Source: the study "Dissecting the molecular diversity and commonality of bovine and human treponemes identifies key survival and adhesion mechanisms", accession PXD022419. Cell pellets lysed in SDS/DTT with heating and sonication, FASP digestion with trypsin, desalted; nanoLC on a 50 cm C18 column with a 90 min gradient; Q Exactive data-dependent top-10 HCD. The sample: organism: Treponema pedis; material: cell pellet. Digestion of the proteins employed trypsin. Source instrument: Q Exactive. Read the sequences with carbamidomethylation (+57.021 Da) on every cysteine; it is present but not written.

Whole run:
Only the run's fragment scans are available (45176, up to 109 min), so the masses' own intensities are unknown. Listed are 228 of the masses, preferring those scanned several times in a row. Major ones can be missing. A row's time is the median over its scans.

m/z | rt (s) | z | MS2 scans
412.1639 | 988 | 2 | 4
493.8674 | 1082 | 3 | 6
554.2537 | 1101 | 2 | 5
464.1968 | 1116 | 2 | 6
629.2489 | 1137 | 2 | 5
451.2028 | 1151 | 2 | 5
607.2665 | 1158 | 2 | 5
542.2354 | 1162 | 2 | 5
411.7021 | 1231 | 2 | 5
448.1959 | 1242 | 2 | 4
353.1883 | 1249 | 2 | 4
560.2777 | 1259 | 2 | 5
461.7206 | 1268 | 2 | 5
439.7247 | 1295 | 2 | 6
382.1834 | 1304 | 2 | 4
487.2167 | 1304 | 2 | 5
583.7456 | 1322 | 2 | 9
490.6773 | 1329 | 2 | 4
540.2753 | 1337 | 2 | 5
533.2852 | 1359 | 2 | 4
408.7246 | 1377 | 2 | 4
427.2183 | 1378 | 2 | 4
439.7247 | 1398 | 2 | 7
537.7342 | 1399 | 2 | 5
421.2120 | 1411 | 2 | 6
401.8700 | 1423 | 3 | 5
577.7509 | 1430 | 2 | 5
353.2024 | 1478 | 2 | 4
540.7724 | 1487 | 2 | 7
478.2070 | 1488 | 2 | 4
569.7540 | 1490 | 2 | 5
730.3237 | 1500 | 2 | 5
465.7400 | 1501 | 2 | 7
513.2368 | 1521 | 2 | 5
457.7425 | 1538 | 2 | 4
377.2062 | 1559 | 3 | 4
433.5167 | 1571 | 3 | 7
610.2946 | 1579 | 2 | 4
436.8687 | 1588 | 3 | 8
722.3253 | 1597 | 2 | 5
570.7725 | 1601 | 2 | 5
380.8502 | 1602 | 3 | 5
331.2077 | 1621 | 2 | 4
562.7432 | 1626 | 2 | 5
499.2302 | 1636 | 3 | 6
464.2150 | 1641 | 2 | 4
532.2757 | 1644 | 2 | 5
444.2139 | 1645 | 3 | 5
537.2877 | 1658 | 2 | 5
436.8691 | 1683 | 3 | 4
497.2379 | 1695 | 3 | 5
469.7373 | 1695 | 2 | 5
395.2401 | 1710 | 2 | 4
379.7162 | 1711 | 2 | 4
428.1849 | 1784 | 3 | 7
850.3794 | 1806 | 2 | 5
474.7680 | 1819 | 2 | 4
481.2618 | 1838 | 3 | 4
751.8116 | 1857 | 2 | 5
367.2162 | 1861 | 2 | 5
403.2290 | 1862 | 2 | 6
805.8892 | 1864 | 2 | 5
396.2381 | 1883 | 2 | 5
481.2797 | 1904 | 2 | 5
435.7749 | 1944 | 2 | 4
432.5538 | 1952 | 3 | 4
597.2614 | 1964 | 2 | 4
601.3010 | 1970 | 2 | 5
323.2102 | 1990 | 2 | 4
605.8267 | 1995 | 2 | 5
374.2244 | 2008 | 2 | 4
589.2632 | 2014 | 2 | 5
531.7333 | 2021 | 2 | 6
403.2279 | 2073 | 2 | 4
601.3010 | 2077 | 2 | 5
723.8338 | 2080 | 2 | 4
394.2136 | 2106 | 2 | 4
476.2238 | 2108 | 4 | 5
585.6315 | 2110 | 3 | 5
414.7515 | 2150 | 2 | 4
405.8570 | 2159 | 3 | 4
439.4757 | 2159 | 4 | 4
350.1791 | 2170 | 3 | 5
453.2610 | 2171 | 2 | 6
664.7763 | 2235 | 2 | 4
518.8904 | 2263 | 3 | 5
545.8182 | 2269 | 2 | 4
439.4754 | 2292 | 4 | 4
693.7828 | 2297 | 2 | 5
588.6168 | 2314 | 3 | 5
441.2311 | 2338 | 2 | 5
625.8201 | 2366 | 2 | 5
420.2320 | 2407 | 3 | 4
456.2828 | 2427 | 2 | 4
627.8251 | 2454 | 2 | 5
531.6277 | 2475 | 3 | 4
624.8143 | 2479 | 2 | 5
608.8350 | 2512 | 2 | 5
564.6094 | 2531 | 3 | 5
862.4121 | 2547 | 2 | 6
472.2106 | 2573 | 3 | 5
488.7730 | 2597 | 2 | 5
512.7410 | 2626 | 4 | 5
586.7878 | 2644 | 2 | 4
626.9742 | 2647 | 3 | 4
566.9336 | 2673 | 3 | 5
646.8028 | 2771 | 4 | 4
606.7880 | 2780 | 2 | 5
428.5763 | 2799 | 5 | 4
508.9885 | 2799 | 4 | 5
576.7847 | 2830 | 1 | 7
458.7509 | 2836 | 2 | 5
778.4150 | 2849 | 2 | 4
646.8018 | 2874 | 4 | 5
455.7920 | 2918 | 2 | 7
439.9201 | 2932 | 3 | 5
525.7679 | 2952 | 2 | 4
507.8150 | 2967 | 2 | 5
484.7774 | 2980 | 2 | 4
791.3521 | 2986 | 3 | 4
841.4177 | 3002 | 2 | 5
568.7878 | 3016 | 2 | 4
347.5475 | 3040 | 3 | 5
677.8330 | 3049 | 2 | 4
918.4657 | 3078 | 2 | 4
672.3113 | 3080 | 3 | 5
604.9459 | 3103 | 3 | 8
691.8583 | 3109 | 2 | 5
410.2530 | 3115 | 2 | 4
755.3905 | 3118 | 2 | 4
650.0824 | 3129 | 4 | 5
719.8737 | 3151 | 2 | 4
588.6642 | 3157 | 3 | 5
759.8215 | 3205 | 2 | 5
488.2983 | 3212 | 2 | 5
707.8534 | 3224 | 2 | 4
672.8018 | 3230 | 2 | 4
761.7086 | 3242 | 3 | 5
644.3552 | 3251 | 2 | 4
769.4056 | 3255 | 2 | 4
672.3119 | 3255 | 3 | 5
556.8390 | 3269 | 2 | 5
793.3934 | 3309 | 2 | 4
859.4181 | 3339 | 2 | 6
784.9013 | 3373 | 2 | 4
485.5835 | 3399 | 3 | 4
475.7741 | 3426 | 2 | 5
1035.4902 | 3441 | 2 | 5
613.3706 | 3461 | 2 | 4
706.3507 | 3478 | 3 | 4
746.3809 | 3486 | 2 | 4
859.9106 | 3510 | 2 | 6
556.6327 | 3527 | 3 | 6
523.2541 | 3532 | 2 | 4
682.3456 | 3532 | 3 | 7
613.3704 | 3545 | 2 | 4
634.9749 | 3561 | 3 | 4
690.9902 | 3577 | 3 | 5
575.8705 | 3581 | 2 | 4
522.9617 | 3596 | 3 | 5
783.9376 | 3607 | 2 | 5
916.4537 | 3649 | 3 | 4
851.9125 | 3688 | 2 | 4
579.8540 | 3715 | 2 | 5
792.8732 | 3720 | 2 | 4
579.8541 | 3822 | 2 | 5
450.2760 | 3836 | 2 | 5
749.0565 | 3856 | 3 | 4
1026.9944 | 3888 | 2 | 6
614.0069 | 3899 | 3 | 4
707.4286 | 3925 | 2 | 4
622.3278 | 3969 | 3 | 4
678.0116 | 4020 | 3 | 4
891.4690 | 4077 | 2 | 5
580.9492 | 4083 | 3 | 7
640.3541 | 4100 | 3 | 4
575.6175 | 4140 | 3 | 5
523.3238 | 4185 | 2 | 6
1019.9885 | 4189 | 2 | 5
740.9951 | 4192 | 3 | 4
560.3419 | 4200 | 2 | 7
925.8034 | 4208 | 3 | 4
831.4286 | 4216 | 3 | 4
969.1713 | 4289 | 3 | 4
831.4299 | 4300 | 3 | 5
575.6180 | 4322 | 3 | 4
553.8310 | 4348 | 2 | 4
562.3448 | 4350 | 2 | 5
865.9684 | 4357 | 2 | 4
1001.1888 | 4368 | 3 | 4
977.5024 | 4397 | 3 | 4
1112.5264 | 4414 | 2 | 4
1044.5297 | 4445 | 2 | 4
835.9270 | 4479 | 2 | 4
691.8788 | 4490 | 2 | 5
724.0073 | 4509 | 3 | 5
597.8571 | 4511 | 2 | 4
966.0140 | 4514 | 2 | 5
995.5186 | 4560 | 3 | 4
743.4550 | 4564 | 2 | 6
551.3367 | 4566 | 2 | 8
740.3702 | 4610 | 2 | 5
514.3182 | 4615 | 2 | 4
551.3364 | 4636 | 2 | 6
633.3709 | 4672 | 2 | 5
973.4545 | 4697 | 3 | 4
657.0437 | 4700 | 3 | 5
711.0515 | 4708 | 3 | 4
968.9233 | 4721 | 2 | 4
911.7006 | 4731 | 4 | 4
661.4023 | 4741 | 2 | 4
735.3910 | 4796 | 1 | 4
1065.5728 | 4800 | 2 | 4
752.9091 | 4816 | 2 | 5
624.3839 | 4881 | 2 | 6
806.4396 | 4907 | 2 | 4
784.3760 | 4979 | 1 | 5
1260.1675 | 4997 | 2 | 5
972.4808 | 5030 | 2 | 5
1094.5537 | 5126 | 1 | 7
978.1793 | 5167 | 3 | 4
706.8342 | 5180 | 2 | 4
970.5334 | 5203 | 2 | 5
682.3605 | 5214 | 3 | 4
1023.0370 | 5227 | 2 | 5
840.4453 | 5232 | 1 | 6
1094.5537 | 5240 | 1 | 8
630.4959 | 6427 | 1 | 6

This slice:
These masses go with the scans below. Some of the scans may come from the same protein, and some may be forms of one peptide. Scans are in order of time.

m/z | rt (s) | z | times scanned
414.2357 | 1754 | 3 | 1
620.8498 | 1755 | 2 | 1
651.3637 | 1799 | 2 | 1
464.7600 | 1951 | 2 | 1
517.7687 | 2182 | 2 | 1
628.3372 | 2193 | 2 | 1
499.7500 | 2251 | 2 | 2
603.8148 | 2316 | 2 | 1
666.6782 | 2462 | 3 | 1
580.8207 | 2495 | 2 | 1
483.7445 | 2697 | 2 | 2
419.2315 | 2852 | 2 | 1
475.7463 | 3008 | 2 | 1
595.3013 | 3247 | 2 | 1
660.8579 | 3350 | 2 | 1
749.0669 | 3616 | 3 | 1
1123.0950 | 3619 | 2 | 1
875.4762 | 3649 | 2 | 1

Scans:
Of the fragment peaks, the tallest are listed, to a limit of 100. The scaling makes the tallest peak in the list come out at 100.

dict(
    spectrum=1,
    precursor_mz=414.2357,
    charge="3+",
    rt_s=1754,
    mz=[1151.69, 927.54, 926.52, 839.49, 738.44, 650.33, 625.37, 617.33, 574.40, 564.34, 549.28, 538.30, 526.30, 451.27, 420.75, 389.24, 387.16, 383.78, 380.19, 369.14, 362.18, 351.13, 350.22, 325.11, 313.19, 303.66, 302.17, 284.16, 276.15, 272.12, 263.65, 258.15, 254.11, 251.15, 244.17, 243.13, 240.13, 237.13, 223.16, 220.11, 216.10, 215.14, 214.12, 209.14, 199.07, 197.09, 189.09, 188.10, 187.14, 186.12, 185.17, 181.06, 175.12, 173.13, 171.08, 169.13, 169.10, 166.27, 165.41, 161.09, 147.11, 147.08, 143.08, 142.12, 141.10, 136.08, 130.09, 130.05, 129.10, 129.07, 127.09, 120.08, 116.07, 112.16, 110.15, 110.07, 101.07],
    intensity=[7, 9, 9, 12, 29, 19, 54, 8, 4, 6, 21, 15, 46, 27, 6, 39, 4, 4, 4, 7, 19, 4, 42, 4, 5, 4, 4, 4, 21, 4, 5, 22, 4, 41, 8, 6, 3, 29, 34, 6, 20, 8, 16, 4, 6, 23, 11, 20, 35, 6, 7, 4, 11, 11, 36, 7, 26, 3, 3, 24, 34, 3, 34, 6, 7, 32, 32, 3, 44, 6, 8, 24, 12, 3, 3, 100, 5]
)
Matched peaks:
m/z 110.07: immonium H
m/z 129.10: y1-H2O
m/z 130.09: y1-NH3
m/z 147.11: y1
m/z 186.12: a2
m/z 197.09: b2-NH3
m/z 214.12: b2
m/z 258.15: y2-H2O
m/z 263.65: y4²⁺
m/z 276.15: y2
m/z 284.16: internal STI-H2O
m/z 302.17: internal STI
m/z 313.19: y5²⁺
m/z 350.22: internal IVH
m/z 362.18: internal HIE-H2O
m/z 380.19: internal HIE
m/z 389.24: y3
m/z 451.27: internal TIVH
m/z 526.30: y4
m/z 625.37: y5
m/z 738.44: y6
m/z 839.49: y7
m/z 926.52: y8
Matches:
#1 VNTSTIVHIEK | firm, 99%

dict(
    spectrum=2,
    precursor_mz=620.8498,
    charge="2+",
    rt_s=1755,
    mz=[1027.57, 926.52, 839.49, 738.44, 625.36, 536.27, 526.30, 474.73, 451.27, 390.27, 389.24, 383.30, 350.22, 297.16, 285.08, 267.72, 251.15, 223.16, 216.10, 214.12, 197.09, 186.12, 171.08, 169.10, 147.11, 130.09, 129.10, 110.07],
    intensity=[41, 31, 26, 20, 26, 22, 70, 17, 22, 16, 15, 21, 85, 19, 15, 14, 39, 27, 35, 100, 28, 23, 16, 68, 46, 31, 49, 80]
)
Same neutral mass as scan 1, in a different charge state and at about the same time. Shared peaks include that scan's b2, y1, y3, y4, y5, y6, y7 and y8.
Matched peaks:
m/z 110.07: immonium H
m/z 129.10: y1-H2O
m/z 130.09: y1-NH3
m/z 147.11: y1
m/z 186.12: a2
m/z 197.09: b2-NH3
m/z 214.12: b2
m/z 216.10: internal NT
m/z 223.16: internal HI-CO
m/z 251.15: internal HI
m/z 297.16: b3-H2O
m/z 389.24: y3
m/z 526.30: y4
m/z 625.36: y5
m/z 738.44: y6
m/z 839.49: y7
m/z 926.52: y8
m/z 1027.57: y9
Matches:
#1 VNTSTIVHIEK | firm, 99%

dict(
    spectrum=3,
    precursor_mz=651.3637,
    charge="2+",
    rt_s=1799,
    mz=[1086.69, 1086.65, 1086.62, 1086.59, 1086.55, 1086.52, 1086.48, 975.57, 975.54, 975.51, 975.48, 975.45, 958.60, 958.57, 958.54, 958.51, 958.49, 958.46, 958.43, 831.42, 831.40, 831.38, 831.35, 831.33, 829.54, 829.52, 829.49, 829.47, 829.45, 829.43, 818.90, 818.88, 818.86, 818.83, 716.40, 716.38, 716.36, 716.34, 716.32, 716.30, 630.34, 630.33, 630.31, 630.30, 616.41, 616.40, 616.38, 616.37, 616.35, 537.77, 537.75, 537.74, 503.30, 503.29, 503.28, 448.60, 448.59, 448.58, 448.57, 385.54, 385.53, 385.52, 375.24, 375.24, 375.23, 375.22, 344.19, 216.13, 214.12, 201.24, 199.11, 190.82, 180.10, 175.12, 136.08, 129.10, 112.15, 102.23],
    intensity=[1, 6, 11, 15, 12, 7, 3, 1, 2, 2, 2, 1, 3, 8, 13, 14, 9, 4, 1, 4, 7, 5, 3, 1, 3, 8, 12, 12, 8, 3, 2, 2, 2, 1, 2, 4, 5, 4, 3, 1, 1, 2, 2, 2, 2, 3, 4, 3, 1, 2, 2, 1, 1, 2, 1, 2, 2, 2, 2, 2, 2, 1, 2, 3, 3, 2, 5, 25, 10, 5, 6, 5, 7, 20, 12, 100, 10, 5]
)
Matched peaks:
m/z 175.12: y1
m/z 199.11: b2-NH3
m/z 216.13: b2
m/z 344.19: b3
m/z 375.24: y3
m/z 503.29: y4
m/z 616.38: y5
m/z 829.49: y7
m/z 958.54: y8
m/z 1086.59: y9
Matches:
#1 SKQENVLQLSR | firm, 99%

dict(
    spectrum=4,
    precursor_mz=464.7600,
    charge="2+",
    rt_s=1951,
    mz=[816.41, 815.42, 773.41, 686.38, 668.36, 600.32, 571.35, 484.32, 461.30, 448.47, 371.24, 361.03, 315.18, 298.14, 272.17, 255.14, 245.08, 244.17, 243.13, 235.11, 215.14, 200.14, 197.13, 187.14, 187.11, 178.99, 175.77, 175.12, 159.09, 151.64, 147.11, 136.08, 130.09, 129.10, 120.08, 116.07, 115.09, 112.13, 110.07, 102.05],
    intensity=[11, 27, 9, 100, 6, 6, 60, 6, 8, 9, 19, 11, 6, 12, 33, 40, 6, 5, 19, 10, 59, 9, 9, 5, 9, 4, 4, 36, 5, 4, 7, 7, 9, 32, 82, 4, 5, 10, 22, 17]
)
Matched peaks:
m/z 102.05: immonium E
m/z 175.12: y1
m/z 197.13: internal VP
m/z 215.14: a2
m/z 243.13: b2
m/z 245.08: internal ED
m/z 255.14: y2-NH3
m/z 272.17: y2
m/z 371.24: y3
m/z 484.32: y4
m/z 571.35: y5
m/z 668.36: y6-H2O
m/z 686.38: y6
m/z 815.42: y7
Matches:
#1 LEDSIVPR | firm, 99%

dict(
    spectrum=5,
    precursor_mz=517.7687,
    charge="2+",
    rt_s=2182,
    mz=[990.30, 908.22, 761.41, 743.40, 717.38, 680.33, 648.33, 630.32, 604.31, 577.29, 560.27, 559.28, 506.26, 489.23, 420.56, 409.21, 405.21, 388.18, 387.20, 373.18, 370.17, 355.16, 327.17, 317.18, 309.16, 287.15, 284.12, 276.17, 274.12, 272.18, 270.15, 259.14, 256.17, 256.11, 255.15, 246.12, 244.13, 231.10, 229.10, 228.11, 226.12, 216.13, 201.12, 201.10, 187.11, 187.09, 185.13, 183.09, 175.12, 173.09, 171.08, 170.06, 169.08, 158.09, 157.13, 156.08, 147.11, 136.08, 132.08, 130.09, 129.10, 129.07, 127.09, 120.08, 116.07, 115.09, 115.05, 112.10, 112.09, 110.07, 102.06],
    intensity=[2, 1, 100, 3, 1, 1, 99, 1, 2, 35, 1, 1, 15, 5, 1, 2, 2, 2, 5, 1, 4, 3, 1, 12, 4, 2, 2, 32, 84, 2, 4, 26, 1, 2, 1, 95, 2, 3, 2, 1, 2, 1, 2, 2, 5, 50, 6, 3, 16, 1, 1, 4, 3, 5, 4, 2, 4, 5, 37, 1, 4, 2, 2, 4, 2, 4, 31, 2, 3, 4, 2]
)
Matched peaks:
m/z 102.06: immonium E
m/z 112.09: immonium R-NH3
m/z 157.13: internal LA-CO
m/z 158.09: y1-NH3
m/z 173.09: internal AT
m/z 175.12: y1
m/z 185.13: internal LA
m/z 226.12: internal AAT-H2O
m/z 231.10: internal TE
m/z 244.13: internal AAT
m/z 246.12: a2
m/z 256.11: b2-H2O
m/z 256.17: internal LAA
m/z 259.14: y2-NH3
m/z 274.12: b2
m/z 276.17: y2
m/z 373.18: internal AATE
m/z 387.20: b3
m/z 388.18: y3-NH3
m/z 405.21: y3
m/z 489.23: y4-NH3
m/z 506.26: y4
m/z 560.27: y5-NH3
m/z 577.29: y5
m/z 648.33: y6
m/z 743.40: y7-H2O
m/z 761.41: y7
Matches:
#1 SWLAATETR | firm, 99%

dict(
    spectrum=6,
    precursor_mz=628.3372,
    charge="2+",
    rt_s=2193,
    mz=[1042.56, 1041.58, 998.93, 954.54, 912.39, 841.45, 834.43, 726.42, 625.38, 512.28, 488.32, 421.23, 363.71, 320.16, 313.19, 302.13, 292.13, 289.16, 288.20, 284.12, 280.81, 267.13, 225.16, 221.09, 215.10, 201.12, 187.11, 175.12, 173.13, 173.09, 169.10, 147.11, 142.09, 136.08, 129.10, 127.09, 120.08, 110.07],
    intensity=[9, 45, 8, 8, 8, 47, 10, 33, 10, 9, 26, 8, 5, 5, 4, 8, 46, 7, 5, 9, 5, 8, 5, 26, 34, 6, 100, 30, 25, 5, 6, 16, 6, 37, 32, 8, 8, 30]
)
Matched peaks:
m/z 110.07: immonium H
m/z 173.13: internal SL-CO
m/z 175.12: y1
m/z 187.11: a2
m/z 201.12: internal SL
m/z 215.10: b2
m/z 284.12: b3-H2O
m/z 288.20: y2
m/z 302.13: b3
m/z 313.19: y5²⁺
m/z 363.71: y6²⁺
m/z 421.23: y7²⁺
m/z 488.32: y4
m/z 512.28: y9-H2O²⁺
m/z 625.38: y5
m/z 726.42: y6
m/z 841.45: y7
m/z 954.54: y8
m/z 1041.58: y9
Matches:
#1 DVSLDTHTVLR | firm, 99%

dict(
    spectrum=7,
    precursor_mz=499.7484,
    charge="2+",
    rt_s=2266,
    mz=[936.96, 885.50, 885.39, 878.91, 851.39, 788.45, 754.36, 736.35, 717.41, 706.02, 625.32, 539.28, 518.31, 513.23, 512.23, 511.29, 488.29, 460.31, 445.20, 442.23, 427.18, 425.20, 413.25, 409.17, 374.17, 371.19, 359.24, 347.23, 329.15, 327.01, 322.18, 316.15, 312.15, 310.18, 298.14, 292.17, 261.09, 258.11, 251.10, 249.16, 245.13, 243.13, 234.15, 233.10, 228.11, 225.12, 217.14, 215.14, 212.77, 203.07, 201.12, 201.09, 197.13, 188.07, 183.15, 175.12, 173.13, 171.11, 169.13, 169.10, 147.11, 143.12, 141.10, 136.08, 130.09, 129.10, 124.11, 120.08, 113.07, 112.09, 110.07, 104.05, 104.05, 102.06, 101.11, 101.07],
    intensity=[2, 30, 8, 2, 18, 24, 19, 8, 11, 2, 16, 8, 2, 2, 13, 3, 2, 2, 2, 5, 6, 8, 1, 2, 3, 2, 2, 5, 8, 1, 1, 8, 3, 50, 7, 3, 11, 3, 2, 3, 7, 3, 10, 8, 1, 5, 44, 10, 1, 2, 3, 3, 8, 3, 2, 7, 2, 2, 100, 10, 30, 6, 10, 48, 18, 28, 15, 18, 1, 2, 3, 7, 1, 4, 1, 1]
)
Matched peaks:
m/z 101.11: immonium K
m/z 102.06: immonium E
m/z 104.05: immonium M
m/z 129.10: y1-H2O
m/z 130.09: y1-NH3
m/z 136.08: immonium Y
m/z 147.11: y1
m/z 217.14: a2
m/z 245.13: b2
m/z 292.17: y2-H2O
m/z 298.14: internal LSD-H2O
m/z 310.18: y2
m/z 316.15: internal LSD
m/z 374.17: b3
m/z 425.20: y3
m/z 512.23: y4
m/z 625.32: y5
m/z 736.35: y6-H2O
m/z 754.36: y6
Matches:
#1 LMELSDYK | firm, 99%
Probable co-eluting peptide: IPAEQILSK (2+, m/z 499.80): y2 234.15, y3 347.23, y4 460.31, b5 539.28, y6 717.41, y7 788.45, y8 885.50

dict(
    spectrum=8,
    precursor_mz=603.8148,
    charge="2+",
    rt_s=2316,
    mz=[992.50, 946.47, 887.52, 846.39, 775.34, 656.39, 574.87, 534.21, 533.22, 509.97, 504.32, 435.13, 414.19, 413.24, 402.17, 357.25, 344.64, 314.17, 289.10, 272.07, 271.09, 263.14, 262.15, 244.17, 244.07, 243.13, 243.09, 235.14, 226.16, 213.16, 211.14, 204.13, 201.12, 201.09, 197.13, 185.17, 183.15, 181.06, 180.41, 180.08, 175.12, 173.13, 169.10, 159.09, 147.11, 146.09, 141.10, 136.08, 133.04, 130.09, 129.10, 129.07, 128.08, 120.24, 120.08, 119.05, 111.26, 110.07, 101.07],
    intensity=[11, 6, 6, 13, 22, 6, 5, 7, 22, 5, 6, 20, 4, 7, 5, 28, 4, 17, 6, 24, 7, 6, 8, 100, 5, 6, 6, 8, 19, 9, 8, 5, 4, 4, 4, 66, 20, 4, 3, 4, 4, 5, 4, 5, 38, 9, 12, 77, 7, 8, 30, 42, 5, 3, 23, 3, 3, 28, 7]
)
Matched peaks:
m/z 101.07: a1
m/z 129.10: y1-H2O
m/z 130.09: y1-NH3
m/z 133.04: immonium C(cam)
m/z 136.08: immonium Y
m/z 147.11: y1
m/z 185.17: internal VI-CO
m/z 197.13: internal VP
m/z 201.09: internal EA
m/z 213.16: internal VI
m/z 226.16: y2-H2O
m/z 235.14: internal YV-CO
m/z 243.13: internal IE
m/z 244.17: y2
m/z 263.14: internal YV
m/z 271.09: b2-H2O
m/z 272.07: b2-NH3
m/z 289.10: b2
m/z 314.17: internal IEA
m/z 413.24: internal VIEA
m/z 435.13: b3-NH3
m/z 533.22: b4-H2O
m/z 534.21: b4-NH3
m/z 656.39: y6
m/z 775.34: b6-H2O
m/z 846.39: b7-H2O
Matches:
#1 QCYVIEAVPK | good, 90%

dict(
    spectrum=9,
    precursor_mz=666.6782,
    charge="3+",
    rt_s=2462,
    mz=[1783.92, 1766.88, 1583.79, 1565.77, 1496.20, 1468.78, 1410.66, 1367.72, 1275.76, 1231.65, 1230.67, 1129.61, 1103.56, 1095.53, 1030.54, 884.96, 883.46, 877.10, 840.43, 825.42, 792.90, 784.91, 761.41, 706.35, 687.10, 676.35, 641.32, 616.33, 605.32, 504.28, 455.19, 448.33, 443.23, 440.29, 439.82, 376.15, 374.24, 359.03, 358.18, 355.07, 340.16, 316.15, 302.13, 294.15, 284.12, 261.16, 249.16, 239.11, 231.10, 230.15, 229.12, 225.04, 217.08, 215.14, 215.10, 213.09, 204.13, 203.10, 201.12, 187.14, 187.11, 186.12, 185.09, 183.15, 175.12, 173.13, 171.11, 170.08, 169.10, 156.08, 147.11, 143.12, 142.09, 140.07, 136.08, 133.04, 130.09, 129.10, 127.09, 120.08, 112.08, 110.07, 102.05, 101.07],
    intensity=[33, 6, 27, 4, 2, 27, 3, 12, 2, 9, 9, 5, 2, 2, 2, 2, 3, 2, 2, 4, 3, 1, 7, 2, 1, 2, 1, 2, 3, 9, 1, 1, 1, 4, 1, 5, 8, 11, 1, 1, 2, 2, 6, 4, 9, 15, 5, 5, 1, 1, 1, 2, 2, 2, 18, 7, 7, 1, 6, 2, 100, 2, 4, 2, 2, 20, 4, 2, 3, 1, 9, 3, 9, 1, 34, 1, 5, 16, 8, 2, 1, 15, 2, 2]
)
Relative to scan 6, the neutral mass is about 742.35 Da heavier. The peaks in common include scan 6's b2 and b3. Moved by the same mass: that scan's y4 to 1230.67 (y11 here), y5 to 1367.72 (y12 here), y6 to 1468.78 (y13 here), y7 to 1583.79 (y14 here), y9 to 1783.92 (y16 here).
Matched peaks:
m/z 102.05: immonium E
m/z 110.07: immonium H
m/z 129.10: y1-H2O
m/z 130.09: y1-NH3
m/z 143.12: internal LG-CO
m/z 147.11: y1
m/z 171.11: internal LG
m/z 173.13: internal SL-CO
m/z 186.12: y2-H2O
m/z 187.11: a2
m/z 201.12: internal SL
m/z 204.13: y2
m/z 215.10: b2
m/z 217.08: internal DT
m/z 229.12: internal LD
m/z 239.11: internal TH
m/z 261.16: y3
m/z 284.12: b3-H2O
m/z 302.13: b3
m/z 316.15: internal SLD
m/z 340.16: internal THT
m/z 374.24: y4
m/z 455.19: internal DTHT
m/z 840.43: y15-NH3²⁺
m/z 883.46: y16-H2O²⁺
m/z 1230.67: y11
m/z 1367.72: y12
m/z 1468.78: y13
m/z 1583.79: y14
m/z 1766.88: y16-NH3
m/z 1783.92: y16
Matches:
#1 DVSLDTHTVLREEELGGK | firm, 99%

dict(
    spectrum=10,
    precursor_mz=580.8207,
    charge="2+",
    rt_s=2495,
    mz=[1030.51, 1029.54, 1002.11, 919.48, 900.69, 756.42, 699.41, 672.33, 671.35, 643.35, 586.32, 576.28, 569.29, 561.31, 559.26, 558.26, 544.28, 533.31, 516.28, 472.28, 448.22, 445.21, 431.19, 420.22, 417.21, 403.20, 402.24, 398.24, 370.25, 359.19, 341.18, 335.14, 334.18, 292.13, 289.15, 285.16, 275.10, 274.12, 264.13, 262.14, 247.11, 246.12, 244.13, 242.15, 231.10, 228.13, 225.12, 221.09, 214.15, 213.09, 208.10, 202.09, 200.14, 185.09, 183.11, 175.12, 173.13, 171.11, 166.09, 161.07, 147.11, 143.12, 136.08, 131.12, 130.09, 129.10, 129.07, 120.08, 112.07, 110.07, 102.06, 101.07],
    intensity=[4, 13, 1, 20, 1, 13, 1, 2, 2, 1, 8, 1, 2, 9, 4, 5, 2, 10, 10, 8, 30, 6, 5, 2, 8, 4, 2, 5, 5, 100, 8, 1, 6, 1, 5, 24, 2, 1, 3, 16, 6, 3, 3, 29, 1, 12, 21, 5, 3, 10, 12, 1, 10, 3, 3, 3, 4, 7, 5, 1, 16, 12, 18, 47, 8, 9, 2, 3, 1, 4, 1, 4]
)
Matched peaks:
m/z 101.07: immonium Q
m/z 129.10: y1-H2O
m/z 130.09: y1-NH3
m/z 136.08: immonium Y
m/z 143.12: internal GI-CO
m/z 147.11: y1
m/z 171.11: internal GI
m/z 185.09: internal PD-CO
m/z 200.14: internal IN-CO
m/z 213.09: internal PD
m/z 214.15: a2
m/z 221.09: internal YG
m/z 225.12: b2-NH3
m/z 228.13: internal IN
m/z 242.15: b2
m/z 244.13: y2-H2O
m/z 262.14: y2
m/z 264.13: internal QY-CO
m/z 285.16: internal GIN
m/z 292.13: internal QY
m/z 334.18: internal YGI
m/z 341.18: y3-H2O
m/z 359.19: y3
m/z 398.24: internal GINI
m/z 445.21: b4-NH3
m/z 448.22: internal YGIN
m/z 472.28: y4
m/z 569.29: y5-NH3
m/z 586.32: y5
m/z 671.35: b6-H2O
m/z 672.33: b6-NH3
m/z 699.41: y6
m/z 756.42: y7
m/z 919.48: y8
m/z 1029.54: y9-H2O
m/z 1030.51: y9-NH3
Matches:
#1 IQYGINIPDK | firm, 99%

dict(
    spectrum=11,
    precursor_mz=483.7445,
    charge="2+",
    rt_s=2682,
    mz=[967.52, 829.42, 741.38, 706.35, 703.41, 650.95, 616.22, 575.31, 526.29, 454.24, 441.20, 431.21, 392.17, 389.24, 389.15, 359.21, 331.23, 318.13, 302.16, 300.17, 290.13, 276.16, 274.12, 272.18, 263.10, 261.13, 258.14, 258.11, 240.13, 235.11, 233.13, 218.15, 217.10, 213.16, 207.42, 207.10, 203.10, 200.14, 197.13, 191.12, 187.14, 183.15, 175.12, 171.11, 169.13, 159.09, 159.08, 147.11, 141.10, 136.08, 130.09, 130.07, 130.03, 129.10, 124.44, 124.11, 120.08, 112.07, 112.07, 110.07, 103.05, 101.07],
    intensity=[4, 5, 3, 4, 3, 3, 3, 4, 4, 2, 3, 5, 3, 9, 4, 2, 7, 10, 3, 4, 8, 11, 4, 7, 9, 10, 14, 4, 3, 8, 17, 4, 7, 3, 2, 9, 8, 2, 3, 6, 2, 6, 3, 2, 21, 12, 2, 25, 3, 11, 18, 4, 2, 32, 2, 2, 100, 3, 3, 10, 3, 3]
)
Matched peaks:
m/z 129.10: y1-H2O
m/z 130.09: y1-NH3
m/z 147.11: y1
m/z 159.09: immonium W
m/z 197.13: b2-CH4SO
m/z 233.13: a2
m/z 258.14: y2-H2O
m/z 261.13: b2
m/z 276.16: y2
m/z 389.24: y3
m/z 392.17: b3
m/z 431.21: internal LMW
m/z 575.31: y4
m/z 706.35: y5
Matches:
#1 M[Oxidation]LMWIEK | firm, 99%

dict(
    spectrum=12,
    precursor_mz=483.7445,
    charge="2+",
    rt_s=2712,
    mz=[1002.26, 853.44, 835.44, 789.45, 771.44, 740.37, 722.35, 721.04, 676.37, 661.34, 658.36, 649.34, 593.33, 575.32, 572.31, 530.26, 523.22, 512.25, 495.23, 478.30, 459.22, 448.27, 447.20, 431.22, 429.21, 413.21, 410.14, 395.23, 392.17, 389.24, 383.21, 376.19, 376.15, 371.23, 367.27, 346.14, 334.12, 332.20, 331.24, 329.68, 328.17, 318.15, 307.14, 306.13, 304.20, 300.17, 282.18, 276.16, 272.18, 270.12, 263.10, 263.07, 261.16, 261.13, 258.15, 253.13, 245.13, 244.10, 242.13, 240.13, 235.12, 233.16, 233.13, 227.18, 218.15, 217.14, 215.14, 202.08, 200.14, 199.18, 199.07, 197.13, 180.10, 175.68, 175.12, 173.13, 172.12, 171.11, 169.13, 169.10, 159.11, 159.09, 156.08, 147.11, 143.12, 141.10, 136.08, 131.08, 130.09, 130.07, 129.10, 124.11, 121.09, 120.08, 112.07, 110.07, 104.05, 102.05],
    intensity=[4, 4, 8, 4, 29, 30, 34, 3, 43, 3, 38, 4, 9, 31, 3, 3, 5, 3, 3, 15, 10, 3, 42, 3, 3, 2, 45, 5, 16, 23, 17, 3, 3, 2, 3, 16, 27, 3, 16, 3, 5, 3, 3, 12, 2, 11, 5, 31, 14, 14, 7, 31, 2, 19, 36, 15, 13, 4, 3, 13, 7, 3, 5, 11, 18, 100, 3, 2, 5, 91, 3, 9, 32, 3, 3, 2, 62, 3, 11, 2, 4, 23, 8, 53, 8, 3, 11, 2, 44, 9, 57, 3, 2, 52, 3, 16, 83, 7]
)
The same precursor as scan 11 and at about the same time. A modification may sit on another residue here, which would move the fragments between the two sites. The peaks in common include scan 11's b3, y1, y2, y3 and y4.
Matched peaks:
m/z 102.05: immonium E
m/z 104.05: immonium M
m/z 129.10: y1-H2O
m/z 130.09: y1-NH3
m/z 147.11: y1
m/z 159.09: immonium W
m/z 217.14: a2
m/z 245.13: b2
m/z 258.15: y2-H2O
m/z 276.16: y2
m/z 328.17: b3-CH4SO
m/z 371.23: y3-H2O
m/z 389.24: y3
m/z 392.17: b3
m/z 429.21: internal WIE
m/z 447.20: internal LM[Oxidation]W
m/z 575.32: y4
m/z 658.36: y5-CH4SO
m/z 722.35: y5
m/z 771.44: y6-CH4SO
m/z 835.44: y6
Matches:
#1 MLM[Oxidation]WIEK | firm, 99%
Probable co-eluting peptide: LIM[Oxidation]DFLAK (2+, m/z 483.77): y2 218.15, b2 227.18, y3 331.24, y4 478.30, y5 593.33, y6 740.37, y7 853.44

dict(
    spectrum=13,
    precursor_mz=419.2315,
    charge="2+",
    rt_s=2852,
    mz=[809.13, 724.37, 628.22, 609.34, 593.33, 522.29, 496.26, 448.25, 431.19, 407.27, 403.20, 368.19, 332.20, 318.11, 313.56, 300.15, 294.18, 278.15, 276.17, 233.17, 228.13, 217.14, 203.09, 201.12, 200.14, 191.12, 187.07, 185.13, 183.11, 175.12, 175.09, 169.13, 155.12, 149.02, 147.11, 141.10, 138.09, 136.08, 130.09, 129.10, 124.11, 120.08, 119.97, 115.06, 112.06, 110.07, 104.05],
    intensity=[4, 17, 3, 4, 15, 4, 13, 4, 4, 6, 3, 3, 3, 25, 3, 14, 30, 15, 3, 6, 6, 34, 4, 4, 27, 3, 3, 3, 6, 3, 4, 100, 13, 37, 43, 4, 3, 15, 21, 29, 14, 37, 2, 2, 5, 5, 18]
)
Matched peaks:
m/z 104.05: immonium M
m/z 120.08: immonium F
m/z 129.10: y1-H2O
m/z 130.09: y1-NH3
m/z 147.11: y1
m/z 217.14: a2
m/z 276.17: y2-H2O
m/z 294.18: y2
m/z 300.15: internal ADL
m/z 318.11: internal MAD
m/z 403.20: a4
m/z 407.27: y3
m/z 431.19: b4
m/z 522.29: y4
m/z 593.33: y5
m/z 724.37: y6
Matches:
#1 LMADLFK | firm, 99%

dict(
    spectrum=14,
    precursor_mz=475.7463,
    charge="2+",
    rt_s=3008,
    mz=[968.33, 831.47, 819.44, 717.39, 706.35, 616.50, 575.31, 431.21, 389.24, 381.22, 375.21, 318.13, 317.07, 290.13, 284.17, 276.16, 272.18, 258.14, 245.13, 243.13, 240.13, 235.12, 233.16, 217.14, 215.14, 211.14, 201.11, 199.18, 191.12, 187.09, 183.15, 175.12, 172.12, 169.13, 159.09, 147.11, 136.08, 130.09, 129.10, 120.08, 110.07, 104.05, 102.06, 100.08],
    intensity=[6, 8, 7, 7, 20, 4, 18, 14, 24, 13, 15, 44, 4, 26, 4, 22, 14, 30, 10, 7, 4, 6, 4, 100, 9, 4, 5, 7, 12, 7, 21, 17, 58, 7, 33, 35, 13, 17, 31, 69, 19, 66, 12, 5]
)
Compared with scan 11, this peptide measures about 16.00 Da lighter. Recurring here: scan 11's y1, y2, y3, y4 and y5. Shifted by that mass: that scan's b2 to 245.13.
Matched peaks:
m/z 102.06: immonium E
m/z 104.05: immonium M
m/z 129.10: y1-H2O
m/z 130.09: y1-NH3
m/z 147.11: y1
m/z 159.09: immonium W
m/z 215.14: internal IE-CO
m/z 217.14: a2
m/z 243.13: internal IE
m/z 245.13: b2
m/z 258.14: y2-H2O
m/z 276.16: y2
m/z 290.13: internal MW-CO
m/z 318.13: internal MW
m/z 389.24: y3
m/z 431.21: internal LMW
m/z 575.31: y4
m/z 706.35: y5
m/z 819.44: y6
Matches:
#1 MLMWIEK | firm, 99%

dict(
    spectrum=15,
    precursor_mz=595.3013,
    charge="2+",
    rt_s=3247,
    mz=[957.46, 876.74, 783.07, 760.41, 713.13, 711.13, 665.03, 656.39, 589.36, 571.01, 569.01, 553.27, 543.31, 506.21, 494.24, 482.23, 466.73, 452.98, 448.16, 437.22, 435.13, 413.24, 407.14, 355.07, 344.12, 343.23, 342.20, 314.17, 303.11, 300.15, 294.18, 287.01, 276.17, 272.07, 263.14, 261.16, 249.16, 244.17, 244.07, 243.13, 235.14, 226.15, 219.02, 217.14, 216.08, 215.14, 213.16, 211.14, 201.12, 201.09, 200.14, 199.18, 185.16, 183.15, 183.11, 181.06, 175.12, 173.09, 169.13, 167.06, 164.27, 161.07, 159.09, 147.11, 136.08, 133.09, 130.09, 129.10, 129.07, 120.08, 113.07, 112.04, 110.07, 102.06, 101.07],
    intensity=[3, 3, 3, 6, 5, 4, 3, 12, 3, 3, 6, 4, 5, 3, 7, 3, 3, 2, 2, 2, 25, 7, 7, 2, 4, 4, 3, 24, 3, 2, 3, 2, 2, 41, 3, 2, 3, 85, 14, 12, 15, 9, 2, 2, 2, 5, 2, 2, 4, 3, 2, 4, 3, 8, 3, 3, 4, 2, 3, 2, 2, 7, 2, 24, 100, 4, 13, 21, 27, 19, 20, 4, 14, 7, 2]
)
Relative to scan 8, the neutral mass is about 17.03 Da lighter. Recurring here: scan 8's y1, y2 and y6. Moved by the same mass: scan 8's b2 to 272.07.
Matched peaks:
m/z 101.07: immonium Q
m/z 102.06: immonium E
m/z 112.04: b1
m/z 129.10: y1-H2O
m/z 130.09: y1-NH3
m/z 136.08: immonium Y
m/z 147.11: y1
m/z 173.09: internal EA-CO
m/z 185.16: internal VI-CO
m/z 201.09: internal EA
m/z 213.16: internal VI
m/z 215.14: internal IE-CO
m/z 226.15: y2-H2O
m/z 235.14: internal YV-CO
m/z 243.13: internal IE
m/z 244.07: a2
m/z 244.17: y2
m/z 263.14: internal YV
m/z 272.07: b2
m/z 300.15: internal EAV
m/z 314.17: internal IEA
m/z 342.20: internal VIE
m/z 343.23: y3
m/z 407.14: a3
m/z 413.24: internal VIEA
m/z 435.13: b3
m/z 543.31: y5
m/z 656.39: y6
Matches:
#1 [Gln->pyro-Glu]-QCYVIEAVPK | firm, 99%

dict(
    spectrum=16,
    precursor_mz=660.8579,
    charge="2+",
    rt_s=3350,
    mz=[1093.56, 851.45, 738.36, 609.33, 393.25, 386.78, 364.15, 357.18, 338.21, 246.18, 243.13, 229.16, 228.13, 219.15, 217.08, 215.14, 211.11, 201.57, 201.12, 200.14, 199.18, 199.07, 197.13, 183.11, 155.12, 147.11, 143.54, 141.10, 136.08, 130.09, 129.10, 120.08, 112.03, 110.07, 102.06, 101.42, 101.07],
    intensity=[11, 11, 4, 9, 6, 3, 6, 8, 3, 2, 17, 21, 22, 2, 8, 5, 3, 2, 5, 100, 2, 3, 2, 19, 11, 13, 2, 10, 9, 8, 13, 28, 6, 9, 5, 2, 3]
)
Matched peaks:
m/z 102.06: immonium E
m/z 120.08: immonium F
m/z 129.10: y1-H2O
m/z 130.09: y1-NH3
m/z 147.11: y1
m/z 199.07: internal ES-H2O
m/z 200.14: a2
m/z 211.11: b2-NH3
m/z 215.14: internal IE-CO
m/z 217.08: internal ES
m/z 228.13: b2
m/z 229.16: y2-NH3
m/z 243.13: internal IE
m/z 246.18: y2
m/z 357.18: b3
m/z 364.15: internal SEF
m/z 393.25: y3
m/z 609.33: y5
m/z 738.36: y6
m/z 851.45: y7
m/z 1093.56: y9
Matches:
#1 NIELLESEFVK | firm, 99%

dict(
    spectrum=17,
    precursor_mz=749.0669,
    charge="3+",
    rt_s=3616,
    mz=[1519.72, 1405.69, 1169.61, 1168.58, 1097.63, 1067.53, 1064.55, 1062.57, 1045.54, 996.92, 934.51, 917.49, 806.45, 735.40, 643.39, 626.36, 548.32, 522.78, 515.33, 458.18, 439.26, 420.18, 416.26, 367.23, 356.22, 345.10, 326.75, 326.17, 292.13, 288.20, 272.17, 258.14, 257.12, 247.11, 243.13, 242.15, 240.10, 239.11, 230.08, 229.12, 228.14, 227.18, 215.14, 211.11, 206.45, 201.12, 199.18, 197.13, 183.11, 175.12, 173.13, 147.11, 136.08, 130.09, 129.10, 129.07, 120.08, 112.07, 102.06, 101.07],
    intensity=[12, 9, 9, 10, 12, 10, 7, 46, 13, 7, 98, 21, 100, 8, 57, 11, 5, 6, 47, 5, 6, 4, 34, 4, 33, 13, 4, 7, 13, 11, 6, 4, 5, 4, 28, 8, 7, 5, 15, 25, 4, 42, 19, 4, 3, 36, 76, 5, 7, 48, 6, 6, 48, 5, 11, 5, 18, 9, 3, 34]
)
Matched peaks:
m/z 101.07: immonium Q
m/z 102.06: immonium E
m/z 136.08: immonium Y
m/z 175.12: y1
m/z 197.13: internal LT-H2O
m/z 199.18: a2
m/z 201.12: internal DL-CO
m/z 215.14: internal LT
m/z 227.18: b2
m/z 228.14: internal QV
m/z 229.12: internal DL
m/z 230.08: internal ND
m/z 242.15: internal LQ
m/z 243.13: internal IE
m/z 257.12: internal QQ
m/z 258.14: internal TGV
m/z 288.20: y2
m/z 292.13: internal QY
m/z 345.10: internal NDD
m/z 356.22: b3
m/z 416.26: y3
m/z 515.33: y4
m/z 626.36: y5-NH3
m/z 643.39: y5
m/z 806.45: y6
m/z 917.49: y7-NH3
m/z 934.51: y7
m/z 1045.54: y8-NH3
m/z 1062.57: y8
Matches:
#1 IIELTGVNDDLQQYQVQIR | firm, 99%

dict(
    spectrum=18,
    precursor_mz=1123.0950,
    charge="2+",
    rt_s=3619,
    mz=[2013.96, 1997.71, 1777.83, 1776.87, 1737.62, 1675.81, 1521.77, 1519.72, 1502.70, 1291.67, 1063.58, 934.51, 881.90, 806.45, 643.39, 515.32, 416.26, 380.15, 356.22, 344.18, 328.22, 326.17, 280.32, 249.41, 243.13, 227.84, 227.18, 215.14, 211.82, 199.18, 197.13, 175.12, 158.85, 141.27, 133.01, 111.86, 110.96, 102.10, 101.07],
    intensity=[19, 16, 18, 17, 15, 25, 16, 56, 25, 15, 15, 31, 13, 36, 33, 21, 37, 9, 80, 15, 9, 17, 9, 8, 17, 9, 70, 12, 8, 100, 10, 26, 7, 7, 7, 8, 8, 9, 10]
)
Same neutral mass as scan 17, in a different charge state and at about the same time. The peaks in common include scan 17's b2, b3, y1, y3, y4, y5, y6 and y7.
Matched peaks:
m/z 101.07: immonium Q
m/z 175.12: y1
m/z 197.13: internal LT-H2O
m/z 199.18: a2
m/z 215.14: internal LT
m/z 227.18: b2
m/z 243.13: internal IE
m/z 326.17: internal ELT-H2O
m/z 328.22: a3
m/z 344.18: internal ELT
m/z 356.22: b3
m/z 416.26: y3
m/z 515.32: y4
m/z 643.39: y5
m/z 806.45: y6
m/z 934.51: y7
m/z 1502.70: y12-NH3
m/z 1675.81: y14
m/z 1776.87: y15
Matches:
#1 IIELTGVNDDLQQYQVQIR | firm, 99%

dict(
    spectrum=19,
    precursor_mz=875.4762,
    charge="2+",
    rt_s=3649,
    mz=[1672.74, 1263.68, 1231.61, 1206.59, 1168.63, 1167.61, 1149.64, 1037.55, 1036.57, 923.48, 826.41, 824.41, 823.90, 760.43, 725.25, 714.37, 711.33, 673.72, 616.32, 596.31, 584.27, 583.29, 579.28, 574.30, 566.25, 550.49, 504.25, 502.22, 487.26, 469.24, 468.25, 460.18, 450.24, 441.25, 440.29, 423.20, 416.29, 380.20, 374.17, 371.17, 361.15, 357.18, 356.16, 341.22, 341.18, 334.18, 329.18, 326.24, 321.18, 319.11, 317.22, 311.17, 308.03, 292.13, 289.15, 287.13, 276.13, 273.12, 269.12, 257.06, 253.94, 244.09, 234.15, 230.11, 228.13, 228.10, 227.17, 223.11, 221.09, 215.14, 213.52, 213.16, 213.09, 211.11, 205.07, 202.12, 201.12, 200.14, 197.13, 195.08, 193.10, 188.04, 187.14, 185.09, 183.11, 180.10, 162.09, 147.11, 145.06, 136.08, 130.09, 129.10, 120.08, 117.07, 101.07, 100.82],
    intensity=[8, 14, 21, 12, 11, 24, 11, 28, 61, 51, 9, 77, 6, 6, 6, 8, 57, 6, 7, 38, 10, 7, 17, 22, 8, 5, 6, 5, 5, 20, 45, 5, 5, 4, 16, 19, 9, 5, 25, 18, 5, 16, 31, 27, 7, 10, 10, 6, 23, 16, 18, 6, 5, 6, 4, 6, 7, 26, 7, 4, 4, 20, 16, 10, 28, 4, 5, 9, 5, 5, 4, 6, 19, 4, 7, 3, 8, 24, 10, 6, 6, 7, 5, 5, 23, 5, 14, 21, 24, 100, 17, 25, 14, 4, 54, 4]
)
Matched peaks:
m/z 101.07: immonium Q
m/z 117.07: a2
m/z 120.08: immonium F
m/z 129.10: y1-H2O
m/z 130.09: y1-NH3
m/z 145.06: b2
m/z 147.11: y1
m/z 187.14: internal TL-CO
m/z 197.13: internal TL-H2O
m/z 200.14: internal LN-CO
m/z 202.12: internal QT-CO
m/z 213.16: internal LV
m/z 215.14: internal TL
m/z 227.17: internal IL
m/z 228.13: internal LN
m/z 230.11: internal QT
m/z 234.15: y2
m/z 244.09: internal DQ
m/z 269.12: internal GQT-H2O
m/z 273.12: b3
m/z 276.13: internal QF
m/z 287.13: internal GQT
m/z 311.17: internal TLN-H2O
m/z 321.18: y3
m/z 326.24: internal ILV
m/z 329.18: internal TLN
m/z 341.22: internal LNI
m/z 356.16: b4-H2O
m/z 357.18: internal IDQ
m/z 374.17: b4
m/z 440.29: internal NILV
m/z 450.24: y4-H2O
m/z 468.25: y4
m/z 469.24: b5-H2O
m/z 487.26: b5
m/z 504.25: internal IDQF
m/z 579.28: y5-NH3
m/z 583.29: b6-H2O
m/z 584.27: b6-NH3
m/z 596.31: y5
m/z 711.33: y6
m/z 714.37: b7
m/z 824.41: y7
m/z 923.48: y8
m/z 1036.57: y9
m/z 1149.64: y10
m/z 1263.68: y11
Matches:
#1 SGQTLNILVIDQFSSK | firm, 99%

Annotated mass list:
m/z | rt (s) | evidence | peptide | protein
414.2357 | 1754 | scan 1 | VNTSTIVHIEK | Uncharacterized protein TP-0789 domain-containing protein (S5ZRA6)
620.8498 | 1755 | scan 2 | VNTSTIVHIEK | Uncharacterized protein TP-0789 domain-containing protein (S5ZRA6)
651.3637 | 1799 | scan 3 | SKQENVLQLSR | Uncharacterized protein (S6A2M9)
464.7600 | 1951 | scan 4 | LEDSIVPR | Uncharacterized protein (S6A2M9)
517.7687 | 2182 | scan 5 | SWLAATETR | Uncharacterized protein (S6A2M9)
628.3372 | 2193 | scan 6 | DVSLDTHTVLR | Uncharacterized protein TP-0789 domain-containing protein (S5ZRA6)
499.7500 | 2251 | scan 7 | LMELSDYK | Uncharacterized protein TP-0789 domain-containing protein (S5ZRA6)
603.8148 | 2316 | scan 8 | QCYVIEAVPK | Uncharacterized protein TP-0789 domain-containing protein (S5ZRA6)
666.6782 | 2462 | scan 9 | DVSLDTHTVLREEELGGK | Uncharacterized protein TP-0789 domain-containing protein (S5ZRA6)
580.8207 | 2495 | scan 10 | IQYGINIPDK | Uncharacterized protein TP-0789 domain-containing protein (S5ZRA6)
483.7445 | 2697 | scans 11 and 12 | MLM[Oxidation]WIEK | Uncharacterized protein TP-0789 domain-containing protein (S5ZRA6)
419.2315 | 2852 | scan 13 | LMADLFK | Uncharacterized protein (S6A2M9)
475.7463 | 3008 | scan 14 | MLMWIEK | Uncharacterized protein TP-0789 domain-containing protein (S5ZRA6)
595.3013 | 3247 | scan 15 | [Gln->pyro-Glu]-QCYVIEAVPK | Uncharacterized protein TP-0789 domain-containing protein (S5ZRA6)
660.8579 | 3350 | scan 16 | NIELLESEFVK | Uncharacterized protein (S6A2M9)
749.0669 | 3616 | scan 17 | IIELTGVNDDLQQYQVQIR | Uncharacterized protein (S6A2M9)
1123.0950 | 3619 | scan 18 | IIELTGVNDDLQQYQVQIR | Uncharacterized protein (S6A2M9)
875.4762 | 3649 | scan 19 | SGQTLNILVIDQFSSK | Uncharacterized protein TP-0789 domain-containing protein (S5ZRA6)

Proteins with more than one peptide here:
- Scans 1, 2, 6, 7, 8, 9, 10, 11, 12, 14, 15 and 19: 8 peptides of Uncharacterized protein TP-0789 domain-containing protein (TPE_2750, S5ZRA6, Treponema pedis). These scans cover residues 57-72, 146-173, 182-188, 208-215 and 233-253 of its 264 residues.
- Scans 3, 4, 5, 13, 16, 17 and 18: 6 peptides of Uncharacterized protein (TPE_0320, S6A2M9, Treponema pedis). These scans cover residues 855-865, 877-895, 999-1007, 1021-1027 and 1034-1052 of its 1081 residues.